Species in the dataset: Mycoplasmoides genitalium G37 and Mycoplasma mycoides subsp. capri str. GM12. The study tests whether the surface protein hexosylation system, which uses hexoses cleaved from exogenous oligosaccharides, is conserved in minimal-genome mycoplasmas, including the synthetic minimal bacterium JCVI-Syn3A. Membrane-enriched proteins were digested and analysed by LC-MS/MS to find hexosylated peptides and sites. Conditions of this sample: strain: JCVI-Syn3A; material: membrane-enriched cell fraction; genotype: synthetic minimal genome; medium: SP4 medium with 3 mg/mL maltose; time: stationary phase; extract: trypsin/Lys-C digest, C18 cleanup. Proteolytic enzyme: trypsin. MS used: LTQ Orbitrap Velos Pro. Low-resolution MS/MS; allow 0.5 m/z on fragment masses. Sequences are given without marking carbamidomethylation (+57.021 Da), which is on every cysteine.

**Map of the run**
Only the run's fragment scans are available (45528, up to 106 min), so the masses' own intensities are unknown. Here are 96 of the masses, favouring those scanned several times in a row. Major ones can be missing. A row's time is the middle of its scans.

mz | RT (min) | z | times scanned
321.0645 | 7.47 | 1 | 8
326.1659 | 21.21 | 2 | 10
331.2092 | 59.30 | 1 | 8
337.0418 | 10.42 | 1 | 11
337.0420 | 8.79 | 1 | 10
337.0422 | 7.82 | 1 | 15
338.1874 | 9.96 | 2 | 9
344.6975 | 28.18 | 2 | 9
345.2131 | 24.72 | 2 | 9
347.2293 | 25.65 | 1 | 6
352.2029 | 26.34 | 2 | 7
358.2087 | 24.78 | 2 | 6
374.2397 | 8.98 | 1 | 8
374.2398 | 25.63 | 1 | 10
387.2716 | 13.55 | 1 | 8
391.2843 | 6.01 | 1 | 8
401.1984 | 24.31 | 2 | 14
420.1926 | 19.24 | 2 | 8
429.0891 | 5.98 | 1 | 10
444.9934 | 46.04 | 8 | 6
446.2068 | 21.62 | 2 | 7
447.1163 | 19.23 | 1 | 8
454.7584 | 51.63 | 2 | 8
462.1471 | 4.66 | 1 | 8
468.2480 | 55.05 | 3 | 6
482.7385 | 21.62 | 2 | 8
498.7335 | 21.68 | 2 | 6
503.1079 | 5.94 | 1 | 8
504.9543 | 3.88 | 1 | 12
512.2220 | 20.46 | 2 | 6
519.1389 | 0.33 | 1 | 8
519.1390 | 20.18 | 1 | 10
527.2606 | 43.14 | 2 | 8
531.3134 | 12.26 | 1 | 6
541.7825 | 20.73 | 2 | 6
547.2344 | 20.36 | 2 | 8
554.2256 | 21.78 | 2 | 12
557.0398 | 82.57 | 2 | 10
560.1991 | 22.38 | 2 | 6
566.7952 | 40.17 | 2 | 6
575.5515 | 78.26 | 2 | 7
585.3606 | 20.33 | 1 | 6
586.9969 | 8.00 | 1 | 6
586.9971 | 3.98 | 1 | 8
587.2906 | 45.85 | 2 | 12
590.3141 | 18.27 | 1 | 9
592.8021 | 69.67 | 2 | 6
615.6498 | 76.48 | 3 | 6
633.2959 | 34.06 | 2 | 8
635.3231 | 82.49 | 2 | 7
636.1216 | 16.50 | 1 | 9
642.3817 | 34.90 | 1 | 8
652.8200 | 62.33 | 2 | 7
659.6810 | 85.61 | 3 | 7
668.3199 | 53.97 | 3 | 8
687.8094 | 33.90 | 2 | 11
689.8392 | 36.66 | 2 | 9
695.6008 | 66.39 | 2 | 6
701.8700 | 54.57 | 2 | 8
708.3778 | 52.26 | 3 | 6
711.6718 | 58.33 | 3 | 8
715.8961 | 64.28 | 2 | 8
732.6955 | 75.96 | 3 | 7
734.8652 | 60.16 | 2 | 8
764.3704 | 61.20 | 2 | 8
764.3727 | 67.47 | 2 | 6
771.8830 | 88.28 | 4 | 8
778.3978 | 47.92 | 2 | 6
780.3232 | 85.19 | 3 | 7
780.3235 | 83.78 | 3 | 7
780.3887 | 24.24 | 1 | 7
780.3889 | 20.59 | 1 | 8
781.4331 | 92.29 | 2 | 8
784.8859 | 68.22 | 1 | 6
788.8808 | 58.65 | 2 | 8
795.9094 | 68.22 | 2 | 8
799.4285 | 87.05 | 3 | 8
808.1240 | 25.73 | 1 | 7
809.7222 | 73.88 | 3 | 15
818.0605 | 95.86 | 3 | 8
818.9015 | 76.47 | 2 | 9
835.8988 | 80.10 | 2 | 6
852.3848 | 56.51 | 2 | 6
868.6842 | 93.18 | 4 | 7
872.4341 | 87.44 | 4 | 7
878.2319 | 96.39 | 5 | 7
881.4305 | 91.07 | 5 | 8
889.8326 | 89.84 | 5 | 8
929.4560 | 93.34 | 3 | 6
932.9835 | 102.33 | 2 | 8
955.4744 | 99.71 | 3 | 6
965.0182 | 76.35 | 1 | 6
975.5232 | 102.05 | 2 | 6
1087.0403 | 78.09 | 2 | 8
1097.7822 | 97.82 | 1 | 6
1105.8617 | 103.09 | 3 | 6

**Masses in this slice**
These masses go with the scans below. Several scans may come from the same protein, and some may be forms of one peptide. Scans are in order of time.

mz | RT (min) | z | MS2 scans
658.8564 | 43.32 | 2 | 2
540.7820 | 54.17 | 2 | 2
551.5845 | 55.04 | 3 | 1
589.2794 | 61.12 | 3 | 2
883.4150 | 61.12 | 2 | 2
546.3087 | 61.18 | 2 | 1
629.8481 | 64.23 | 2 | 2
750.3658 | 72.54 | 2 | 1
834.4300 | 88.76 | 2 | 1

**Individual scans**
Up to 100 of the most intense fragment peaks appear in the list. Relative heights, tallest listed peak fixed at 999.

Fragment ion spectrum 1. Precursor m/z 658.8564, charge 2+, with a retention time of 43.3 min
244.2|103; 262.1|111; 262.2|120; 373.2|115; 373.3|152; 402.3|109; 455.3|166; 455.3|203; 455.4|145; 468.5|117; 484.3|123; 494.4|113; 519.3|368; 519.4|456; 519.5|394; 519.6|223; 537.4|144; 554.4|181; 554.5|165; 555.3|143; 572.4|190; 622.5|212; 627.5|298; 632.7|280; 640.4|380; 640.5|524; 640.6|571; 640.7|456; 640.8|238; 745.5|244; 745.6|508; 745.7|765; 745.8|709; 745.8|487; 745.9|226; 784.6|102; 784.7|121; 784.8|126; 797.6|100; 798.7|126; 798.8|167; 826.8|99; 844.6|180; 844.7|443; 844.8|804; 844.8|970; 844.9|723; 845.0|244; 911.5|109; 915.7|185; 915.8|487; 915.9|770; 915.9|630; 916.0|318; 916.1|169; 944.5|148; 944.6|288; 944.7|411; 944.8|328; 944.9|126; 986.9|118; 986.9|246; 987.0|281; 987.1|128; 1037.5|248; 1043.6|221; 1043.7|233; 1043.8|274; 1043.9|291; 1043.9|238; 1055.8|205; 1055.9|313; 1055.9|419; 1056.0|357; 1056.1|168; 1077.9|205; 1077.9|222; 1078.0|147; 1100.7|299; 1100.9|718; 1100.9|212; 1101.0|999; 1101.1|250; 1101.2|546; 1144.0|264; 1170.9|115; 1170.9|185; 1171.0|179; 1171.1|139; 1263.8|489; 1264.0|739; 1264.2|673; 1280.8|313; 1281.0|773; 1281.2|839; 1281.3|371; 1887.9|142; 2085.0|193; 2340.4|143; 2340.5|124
Labelled peaks: 519.4 y4; 632.7 y5; 745.7 y6; 844.8 y7; 915.9 y8; 987.0 y9; 1101.0 y10; 402.3 b4; 572.4 b6; 798.8 b8; 1055.9 b10; 1170.9 b11; 826.8 y7-H2O; 455.4 b5-H2O; 554.4 b6-H2O
Proposed peptide: SENAAVLIKEDK (fairly confident, 90%)
From: Large ribosomal subunit protein uL14 (rplN, Q6MSN5, Mycoplasma mycoides)

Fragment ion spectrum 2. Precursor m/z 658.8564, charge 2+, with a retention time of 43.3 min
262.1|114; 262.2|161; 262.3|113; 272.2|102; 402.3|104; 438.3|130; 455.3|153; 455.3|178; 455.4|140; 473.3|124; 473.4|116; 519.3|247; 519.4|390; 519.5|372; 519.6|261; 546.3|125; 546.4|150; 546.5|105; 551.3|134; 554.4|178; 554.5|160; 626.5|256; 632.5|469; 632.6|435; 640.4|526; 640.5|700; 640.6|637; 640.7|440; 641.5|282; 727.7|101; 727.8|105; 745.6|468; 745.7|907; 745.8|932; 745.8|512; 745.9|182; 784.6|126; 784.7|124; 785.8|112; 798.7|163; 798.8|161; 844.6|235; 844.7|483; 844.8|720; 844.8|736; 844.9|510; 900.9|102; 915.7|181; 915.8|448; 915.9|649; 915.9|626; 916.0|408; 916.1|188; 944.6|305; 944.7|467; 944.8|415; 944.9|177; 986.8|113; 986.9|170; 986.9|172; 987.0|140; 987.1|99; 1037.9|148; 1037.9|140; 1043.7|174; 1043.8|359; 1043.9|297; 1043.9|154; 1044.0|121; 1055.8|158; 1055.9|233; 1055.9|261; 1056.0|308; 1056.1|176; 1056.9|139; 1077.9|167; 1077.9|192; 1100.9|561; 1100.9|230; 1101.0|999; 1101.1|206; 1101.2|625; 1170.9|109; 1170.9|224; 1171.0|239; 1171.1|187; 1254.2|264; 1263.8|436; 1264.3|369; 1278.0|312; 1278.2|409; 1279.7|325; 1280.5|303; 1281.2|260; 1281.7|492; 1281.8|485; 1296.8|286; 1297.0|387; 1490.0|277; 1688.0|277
Same precursor as scan 1 and at about the same time. Recurring here: that scan's b11, y4, y5, y6, y7, y8, y9 and y10.
Labelled peaks: 262.2 y2; 519.4 y4; 632.5 y5; 745.8 y6; 844.8 y7; 915.9 y8; 986.9 y9; 1101.0 y10; 402.3 b4; 473.3 b5; 798.7 b8; 1055.9 b10; 1171.0 b11; 727.8 y6-H2O; 455.3 b5-H2O; 554.4 b6-H2O; 1037.9 b10-H2O
Proposed peptide: SENAAVLIKEDK (fairly confident, 90%)
From: Large ribosomal subunit protein uL14 (rplN, Q6MSN5, Mycoplasma mycoides)

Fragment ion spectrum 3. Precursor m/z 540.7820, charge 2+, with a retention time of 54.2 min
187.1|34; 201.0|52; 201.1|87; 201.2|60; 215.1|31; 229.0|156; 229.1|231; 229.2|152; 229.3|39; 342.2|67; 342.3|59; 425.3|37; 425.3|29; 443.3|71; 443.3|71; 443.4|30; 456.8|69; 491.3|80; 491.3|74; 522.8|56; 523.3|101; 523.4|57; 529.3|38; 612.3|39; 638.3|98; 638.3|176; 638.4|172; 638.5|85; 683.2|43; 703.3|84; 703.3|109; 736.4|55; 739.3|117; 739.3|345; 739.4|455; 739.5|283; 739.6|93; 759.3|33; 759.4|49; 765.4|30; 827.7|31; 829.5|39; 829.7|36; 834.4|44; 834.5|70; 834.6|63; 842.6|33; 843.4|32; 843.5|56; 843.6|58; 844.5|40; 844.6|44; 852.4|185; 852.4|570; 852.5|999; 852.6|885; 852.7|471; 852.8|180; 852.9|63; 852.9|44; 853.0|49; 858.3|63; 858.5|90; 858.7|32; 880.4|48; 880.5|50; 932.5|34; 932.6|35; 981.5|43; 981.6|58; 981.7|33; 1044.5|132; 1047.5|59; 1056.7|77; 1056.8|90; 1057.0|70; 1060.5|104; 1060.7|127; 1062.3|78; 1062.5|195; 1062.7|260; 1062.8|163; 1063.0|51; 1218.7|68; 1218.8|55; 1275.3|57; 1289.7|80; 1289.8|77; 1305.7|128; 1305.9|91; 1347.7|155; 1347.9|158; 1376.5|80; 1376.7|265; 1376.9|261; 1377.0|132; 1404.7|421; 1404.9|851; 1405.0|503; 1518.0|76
Labelled peaks: 638.3 y6; 739.4 y7; 852.5 y8; 981.6 y9; 229.1 b2; 342.2 b3; 443.3 b4; 834.5 y8-H2O; 425.3 b4-H2O; 201.1 a2
Proposed peptide: VELTFTGGEK (fairly confident, 90%)
From: Elongation factor P (efp, Q6MTF7, Mycoplasma mycoides)

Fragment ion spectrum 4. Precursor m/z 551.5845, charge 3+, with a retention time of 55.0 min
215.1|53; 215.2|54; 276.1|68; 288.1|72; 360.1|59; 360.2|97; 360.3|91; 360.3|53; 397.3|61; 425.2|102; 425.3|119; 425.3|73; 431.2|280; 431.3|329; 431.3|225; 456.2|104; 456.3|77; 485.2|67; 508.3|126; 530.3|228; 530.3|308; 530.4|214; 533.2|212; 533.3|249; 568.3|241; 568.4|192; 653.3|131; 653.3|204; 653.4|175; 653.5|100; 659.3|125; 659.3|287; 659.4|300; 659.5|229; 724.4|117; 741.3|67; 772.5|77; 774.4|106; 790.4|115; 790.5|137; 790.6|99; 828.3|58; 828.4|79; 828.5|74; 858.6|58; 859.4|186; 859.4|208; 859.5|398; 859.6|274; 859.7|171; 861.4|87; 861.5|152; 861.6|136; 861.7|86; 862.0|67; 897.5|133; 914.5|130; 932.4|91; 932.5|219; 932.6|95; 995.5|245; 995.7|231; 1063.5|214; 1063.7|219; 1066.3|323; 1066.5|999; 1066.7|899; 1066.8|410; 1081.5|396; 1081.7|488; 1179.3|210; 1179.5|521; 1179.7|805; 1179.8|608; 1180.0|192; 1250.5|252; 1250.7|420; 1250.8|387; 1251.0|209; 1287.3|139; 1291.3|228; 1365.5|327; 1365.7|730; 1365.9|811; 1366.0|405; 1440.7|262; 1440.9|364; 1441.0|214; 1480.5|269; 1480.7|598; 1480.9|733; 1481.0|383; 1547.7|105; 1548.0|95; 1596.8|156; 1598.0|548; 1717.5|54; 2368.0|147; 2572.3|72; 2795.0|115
Labelled peaks: none made
Proposed peptide: unknown

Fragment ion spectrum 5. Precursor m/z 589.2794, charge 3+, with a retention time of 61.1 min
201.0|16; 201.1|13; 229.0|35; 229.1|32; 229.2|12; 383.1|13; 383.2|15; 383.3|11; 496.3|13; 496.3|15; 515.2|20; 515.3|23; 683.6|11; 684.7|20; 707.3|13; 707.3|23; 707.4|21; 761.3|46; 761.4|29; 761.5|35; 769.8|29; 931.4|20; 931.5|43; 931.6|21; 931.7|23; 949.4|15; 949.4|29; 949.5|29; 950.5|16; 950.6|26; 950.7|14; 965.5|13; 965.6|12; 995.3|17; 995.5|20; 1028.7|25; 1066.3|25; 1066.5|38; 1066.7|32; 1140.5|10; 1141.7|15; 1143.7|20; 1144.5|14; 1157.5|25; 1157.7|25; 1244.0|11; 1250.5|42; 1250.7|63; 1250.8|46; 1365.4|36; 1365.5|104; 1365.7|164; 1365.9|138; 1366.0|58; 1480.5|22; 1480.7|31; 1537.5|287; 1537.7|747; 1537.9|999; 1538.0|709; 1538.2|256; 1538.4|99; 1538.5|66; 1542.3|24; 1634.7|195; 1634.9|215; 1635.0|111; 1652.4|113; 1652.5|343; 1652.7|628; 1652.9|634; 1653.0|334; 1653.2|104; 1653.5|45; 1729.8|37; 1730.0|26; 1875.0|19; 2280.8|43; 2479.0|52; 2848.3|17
Labelled peaks: 496.3 y4; 995.5 y8; 1066.5 y9; 1250.7 y11; 1365.7 y12; 1480.7 y13; 1537.9 y14; 769.8 y14++; 1652.9 y15; 229.0 b2; 1141.7 b11; 1634.9 y15-H2O
Proposed peptide: IDGDDALAVDREDFSK (confident, 99%)
From: Methylenetetrahydrofolate--tRNA-(uracil-5-)-methyltransferase TrmFO 2 (trmFO2, Q6MTB4, Mycoplasma mycoides)

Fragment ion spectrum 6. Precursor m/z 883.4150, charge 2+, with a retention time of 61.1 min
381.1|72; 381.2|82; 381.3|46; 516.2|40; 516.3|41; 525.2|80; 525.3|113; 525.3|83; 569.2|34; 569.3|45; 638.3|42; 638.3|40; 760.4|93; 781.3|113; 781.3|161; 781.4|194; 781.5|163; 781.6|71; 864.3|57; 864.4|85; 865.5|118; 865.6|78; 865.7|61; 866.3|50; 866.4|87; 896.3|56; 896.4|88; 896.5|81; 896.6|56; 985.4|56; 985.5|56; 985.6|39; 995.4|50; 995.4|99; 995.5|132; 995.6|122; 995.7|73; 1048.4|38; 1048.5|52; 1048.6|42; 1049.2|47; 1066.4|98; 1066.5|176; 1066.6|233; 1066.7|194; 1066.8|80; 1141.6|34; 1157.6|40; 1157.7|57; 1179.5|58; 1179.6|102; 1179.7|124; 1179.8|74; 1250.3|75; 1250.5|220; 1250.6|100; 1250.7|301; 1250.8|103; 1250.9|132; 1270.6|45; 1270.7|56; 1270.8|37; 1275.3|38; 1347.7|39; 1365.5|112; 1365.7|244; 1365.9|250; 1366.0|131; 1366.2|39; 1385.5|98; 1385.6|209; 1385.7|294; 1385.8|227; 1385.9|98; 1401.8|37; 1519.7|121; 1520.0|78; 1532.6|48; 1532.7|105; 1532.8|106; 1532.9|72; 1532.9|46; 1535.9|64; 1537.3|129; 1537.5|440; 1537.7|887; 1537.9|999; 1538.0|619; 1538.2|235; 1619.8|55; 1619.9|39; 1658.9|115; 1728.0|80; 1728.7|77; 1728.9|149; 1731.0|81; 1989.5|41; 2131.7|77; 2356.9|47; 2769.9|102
Same neutral mass as scan 5, at another charge and at about the same time. The peaks in common include that scan's b11, y8, y9, y11, y12 and y14.
Labelled peaks: 381.2 y3; 781.4 y6; 896.4 y7; 995.5 y8; 1066.6 y9; 1179.7 y10; 1250.7 y11; 1365.9 y12; 1537.9 y14; 516.3 b5; 985.4 b10; 1141.6 b11; 1270.7 b12; 1385.7 b13; 1532.8 b14; 1619.8 b15; 1048.5 y9-H2O; 1347.7 y12-H2O; 1519.7 y14-H2O; 760.4 y14-H2O++; 569.3 b6-H2O
Proposed peptide: IDGDDALAVDREDFSK (confident, 99%)
From: Methylenetetrahydrofolate--tRNA-(uracil-5-)-methyltransferase TrmFO 2 (trmFO2, Q6MTB4, Mycoplasma mycoides)

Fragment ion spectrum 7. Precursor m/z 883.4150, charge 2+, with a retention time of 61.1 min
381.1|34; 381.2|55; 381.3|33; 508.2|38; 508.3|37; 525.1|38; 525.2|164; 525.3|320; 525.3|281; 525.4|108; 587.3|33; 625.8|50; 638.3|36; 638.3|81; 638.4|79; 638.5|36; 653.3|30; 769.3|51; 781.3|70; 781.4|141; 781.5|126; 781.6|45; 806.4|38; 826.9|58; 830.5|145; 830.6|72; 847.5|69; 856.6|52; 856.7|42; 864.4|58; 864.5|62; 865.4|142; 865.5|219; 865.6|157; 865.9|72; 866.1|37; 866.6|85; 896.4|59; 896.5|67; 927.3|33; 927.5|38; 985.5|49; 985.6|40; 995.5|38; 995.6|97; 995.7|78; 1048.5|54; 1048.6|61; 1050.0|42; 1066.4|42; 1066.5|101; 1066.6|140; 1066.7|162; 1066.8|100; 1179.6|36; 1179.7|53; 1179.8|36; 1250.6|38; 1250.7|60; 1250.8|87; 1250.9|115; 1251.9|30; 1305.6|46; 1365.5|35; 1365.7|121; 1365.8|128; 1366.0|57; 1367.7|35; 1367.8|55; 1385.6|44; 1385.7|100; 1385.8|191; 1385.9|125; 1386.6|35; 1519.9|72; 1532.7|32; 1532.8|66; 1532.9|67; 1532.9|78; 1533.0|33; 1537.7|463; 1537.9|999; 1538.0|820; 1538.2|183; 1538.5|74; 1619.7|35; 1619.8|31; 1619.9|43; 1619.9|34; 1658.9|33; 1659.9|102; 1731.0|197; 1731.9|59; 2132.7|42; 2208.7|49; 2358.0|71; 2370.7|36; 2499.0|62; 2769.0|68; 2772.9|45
The same precursor as scan 6 and at about the same time. Shared peaks include scan 6's y6, y7, y8, y9, y10, y11, y12 and y14.
Labelled peaks: 381.2 y3; 781.4 y6; 896.5 y7; 995.6 y8; 1066.7 y9; 1179.7 y10; 1250.9 y11; 1365.8 y12; 1537.9 y14; 826.9 y15++; 587.3 b6; 985.5 b10; 1385.8 b13; 1532.9 b14; 1619.9 b15; 1048.6 y9-H2O; 525.2 y9-H2O++; 1519.9 y14-H2O; 1367.8 b13-H2O; 1251.9 y11 isotope
Proposed peptide: IDGDDALAVDREDFSK (fairly confident, 90%)
From: Methylenetetrahydrofolate--tRNA-(uracil-5-)-methyltransferase TrmFO 2 (trmFO2, Q6MTB4, Mycoplasma mycoides)

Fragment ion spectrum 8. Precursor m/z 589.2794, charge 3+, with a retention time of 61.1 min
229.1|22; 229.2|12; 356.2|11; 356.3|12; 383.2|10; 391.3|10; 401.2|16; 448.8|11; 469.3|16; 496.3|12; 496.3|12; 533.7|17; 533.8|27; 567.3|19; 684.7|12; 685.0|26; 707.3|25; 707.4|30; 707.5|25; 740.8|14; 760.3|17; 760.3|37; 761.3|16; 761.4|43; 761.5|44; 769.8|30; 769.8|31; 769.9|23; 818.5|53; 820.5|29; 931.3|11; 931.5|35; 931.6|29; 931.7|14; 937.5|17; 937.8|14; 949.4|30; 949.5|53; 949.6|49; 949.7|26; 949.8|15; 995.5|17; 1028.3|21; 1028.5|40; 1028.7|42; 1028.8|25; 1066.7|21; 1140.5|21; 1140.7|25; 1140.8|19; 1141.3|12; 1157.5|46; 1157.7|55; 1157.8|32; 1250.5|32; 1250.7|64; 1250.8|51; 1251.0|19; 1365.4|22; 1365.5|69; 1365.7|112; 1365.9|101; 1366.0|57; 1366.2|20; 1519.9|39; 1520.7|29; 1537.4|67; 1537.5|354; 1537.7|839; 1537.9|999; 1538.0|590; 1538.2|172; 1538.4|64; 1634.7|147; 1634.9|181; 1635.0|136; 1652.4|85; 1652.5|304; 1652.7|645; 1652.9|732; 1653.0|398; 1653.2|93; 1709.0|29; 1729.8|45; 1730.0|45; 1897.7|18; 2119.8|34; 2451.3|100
Same precursor as scan 5 and at about the same time. Recurring here: that scan's y4, y8, y9, y11, y12, y14, y14++ and y15.
Labelled peaks: 496.3 y4; 995.5 y8; 1066.7 y9; 533.8 y9++; 1250.7 y11; 1365.7 y12; 1537.9 y14; 769.8 y14++; 1652.9 y15; 229.1 b2; 401.2 b4; 760.3 y14-H2O++; 1634.9 y15-H2O
Proposed peptide: IDGDDALAVDREDFSK (confident, 99%)
From: Methylenetetrahydrofolate--tRNA-(uracil-5-)-methyltransferase TrmFO 2 (trmFO2, Q6MTB4, Mycoplasma mycoides)

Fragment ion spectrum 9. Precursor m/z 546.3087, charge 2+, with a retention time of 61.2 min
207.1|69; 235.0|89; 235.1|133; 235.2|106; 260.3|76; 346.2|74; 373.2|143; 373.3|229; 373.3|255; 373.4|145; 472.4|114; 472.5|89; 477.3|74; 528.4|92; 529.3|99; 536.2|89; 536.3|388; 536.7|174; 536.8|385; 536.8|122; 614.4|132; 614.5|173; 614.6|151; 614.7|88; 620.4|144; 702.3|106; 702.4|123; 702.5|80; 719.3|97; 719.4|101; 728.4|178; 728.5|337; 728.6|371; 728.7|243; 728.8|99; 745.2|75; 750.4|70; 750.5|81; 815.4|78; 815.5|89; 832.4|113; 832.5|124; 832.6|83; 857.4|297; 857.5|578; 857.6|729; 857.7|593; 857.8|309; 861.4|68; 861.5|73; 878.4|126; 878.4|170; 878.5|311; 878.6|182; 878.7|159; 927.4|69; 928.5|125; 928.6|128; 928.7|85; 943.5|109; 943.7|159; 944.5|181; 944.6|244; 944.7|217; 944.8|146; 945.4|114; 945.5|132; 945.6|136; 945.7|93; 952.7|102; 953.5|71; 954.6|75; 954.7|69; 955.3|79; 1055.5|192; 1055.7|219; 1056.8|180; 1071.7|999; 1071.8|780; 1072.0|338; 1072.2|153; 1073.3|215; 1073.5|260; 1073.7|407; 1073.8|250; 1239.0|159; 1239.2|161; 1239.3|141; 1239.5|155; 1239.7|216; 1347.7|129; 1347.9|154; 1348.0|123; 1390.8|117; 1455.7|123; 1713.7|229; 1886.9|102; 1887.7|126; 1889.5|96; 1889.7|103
Labelled peaks: 260.3 y2; 373.3 y3; 472.4 y4; 614.5 y6; 728.6 y7; 857.6 y8; 944.6 y9; 235.1 b2; 620.4 b6; 719.4 b7; 832.5 b8; 346.2 b3-H2O; 702.4 b7-NH3; 815.5 b8-NH3; 928.6 b9-NH3; 207.1 a2
Proposed peptide: FSENAAVLIK (fairly confident, 90%)
From: Large ribosomal subunit protein uL14 (rplN, Q6MSN5, Mycoplasma mycoides)

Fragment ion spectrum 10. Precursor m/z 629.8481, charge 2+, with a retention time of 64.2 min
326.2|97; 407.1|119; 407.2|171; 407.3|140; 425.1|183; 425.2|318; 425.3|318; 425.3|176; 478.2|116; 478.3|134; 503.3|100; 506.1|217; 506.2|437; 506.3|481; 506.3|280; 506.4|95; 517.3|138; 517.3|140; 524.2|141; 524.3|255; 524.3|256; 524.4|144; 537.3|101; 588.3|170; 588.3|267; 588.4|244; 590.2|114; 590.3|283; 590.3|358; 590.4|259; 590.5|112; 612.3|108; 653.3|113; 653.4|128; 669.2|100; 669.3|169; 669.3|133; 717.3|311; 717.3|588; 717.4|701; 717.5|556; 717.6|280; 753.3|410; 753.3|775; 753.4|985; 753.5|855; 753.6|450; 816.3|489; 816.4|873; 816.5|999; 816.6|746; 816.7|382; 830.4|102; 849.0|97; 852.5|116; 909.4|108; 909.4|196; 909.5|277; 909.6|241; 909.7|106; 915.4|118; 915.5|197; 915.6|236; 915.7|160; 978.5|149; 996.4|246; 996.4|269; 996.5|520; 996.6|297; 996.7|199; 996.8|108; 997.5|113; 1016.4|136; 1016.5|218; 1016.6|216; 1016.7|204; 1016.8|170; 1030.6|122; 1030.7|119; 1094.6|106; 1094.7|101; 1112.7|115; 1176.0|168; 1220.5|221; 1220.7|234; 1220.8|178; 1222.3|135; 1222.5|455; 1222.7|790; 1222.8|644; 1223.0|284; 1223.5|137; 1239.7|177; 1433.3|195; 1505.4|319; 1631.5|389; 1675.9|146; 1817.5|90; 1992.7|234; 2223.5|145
Labelled peaks: 517.3 y5; 588.3 y6; 717.4 y7; 816.5 y8; 915.6 y9; 1016.5 y10; 1112.7 b11; 326.2 b3-H2O; 425.3 b4-H2O; 524.3 b5-H2O; 653.4 b6-H2O; 1094.6 b11-H2O
Proposed peptide: ELTVVEAEAAVK (fairly confident, 90%)
From: Elongation factor P (efp, Q6MTF7, Mycoplasma mycoides)

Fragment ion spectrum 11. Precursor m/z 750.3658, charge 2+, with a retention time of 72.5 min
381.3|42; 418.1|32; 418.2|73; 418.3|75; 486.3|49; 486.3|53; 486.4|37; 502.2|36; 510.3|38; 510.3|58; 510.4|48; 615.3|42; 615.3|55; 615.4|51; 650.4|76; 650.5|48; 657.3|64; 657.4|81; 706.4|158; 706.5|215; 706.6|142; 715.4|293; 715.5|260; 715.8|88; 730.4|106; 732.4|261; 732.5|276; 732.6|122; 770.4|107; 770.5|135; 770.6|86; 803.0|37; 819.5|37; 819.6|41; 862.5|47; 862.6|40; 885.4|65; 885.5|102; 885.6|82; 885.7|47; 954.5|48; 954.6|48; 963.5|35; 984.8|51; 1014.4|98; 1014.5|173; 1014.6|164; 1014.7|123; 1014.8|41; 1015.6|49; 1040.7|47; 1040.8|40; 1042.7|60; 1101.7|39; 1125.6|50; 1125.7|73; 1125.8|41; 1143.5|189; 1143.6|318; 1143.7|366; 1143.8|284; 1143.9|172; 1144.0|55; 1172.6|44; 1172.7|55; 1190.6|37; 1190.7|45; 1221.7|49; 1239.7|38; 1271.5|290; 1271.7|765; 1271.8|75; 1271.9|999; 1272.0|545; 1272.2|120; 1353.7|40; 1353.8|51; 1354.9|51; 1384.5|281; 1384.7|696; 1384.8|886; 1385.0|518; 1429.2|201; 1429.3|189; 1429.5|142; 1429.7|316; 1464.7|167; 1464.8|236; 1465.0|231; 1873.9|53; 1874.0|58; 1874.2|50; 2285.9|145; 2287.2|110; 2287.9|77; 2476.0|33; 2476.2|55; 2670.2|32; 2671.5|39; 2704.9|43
Labelled peaks: 381.3 y3; 510.3 y4; 657.4 y5; 770.5 y6; 885.5 y7; 1014.5 y8; 1143.7 y9; 1271.9 y10; 1384.8 y11; 486.3 b4; 615.3 b5; 730.4 b6; 1190.7 b10; 1353.8 b11; 1125.7 y9-H2O; 1101.7 b9-H2O; 1172.7 b10-H2O; 1354.9 b11 isotope
Proposed peptide: DIKEEDIFEAYK (fairly confident, 90%)
From: Translation initiation factor IF-2 (infB, Q6MTQ0, Mycoplasma mycoides)

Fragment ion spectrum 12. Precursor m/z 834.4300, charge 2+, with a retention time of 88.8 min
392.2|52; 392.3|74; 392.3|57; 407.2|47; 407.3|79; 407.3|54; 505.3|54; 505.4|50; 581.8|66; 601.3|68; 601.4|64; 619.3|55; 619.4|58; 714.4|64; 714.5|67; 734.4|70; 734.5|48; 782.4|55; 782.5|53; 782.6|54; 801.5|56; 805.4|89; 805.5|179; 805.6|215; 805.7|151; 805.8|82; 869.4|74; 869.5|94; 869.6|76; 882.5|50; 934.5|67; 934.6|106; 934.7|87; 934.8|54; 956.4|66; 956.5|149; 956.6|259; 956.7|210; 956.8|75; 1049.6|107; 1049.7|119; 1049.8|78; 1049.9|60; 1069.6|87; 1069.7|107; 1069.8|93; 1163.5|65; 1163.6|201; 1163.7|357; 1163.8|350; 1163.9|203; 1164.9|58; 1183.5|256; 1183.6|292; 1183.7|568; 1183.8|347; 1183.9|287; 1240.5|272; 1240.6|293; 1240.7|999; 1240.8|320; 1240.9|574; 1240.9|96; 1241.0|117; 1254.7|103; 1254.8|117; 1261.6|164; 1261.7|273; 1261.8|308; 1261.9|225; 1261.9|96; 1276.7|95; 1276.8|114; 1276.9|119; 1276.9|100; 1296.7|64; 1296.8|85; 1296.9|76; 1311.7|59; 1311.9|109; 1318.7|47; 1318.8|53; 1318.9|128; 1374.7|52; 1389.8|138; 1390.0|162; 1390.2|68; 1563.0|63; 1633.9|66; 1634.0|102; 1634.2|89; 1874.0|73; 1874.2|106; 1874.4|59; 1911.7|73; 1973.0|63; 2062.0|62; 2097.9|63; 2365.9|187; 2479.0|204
Labelled peaks: 407.3 y3; 805.6 y7; 934.6 y8; 1049.7 y9; 1163.7 y10; 1276.9 y11; 1390.0 y12; 392.3 b3; 505.3 b4; 619.4 b5; 734.4 b6; 1261.8 b11; 1374.7 b12; 601.3 b5-H2O
Proposed peptide: DYLLNDEPTTVIFK (fairly confident, 90%)
From: L-threonylcarbamoyladenylate synthase (TS59_0175, A0AAE2EHF0, Mycoplasma mycoides)

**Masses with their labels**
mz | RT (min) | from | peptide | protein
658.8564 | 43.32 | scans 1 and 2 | SENAAVLIKEDK | rplN
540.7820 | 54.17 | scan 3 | VELTFTGGEK | efp
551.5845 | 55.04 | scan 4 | unassigned | -
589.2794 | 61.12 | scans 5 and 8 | IDGDDALAVDREDFSK | trmFO2
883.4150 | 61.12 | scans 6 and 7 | IDGDDALAVDREDFSK | trmFO2
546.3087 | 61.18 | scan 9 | FSENAAVLIK | rplN
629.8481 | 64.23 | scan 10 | ELTVVEAEAAVK | efp
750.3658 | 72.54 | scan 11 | DIKEEDIFEAYK | infB
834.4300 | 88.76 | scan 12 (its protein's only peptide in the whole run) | DYLLNDEPTTVIFK | L-threonylcarbamoyladenylate synthase (A0AAE2EHF0) (rests on one peptide)

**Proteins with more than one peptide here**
- Scans 1, 2 and 9: 2 peptides of Large ribosomal subunit protein uL14 (rplN, Q6MSN5, Mycoplasma mycoides). These scans cover residues 79-91 of its 122 residues.
- Scans 3 and 10: 2 peptides of Elongation factor P (efp, Q6MTF7, Mycoplasma mycoides). These scans cover residues 49-58 and 129-140 of its 184 residues.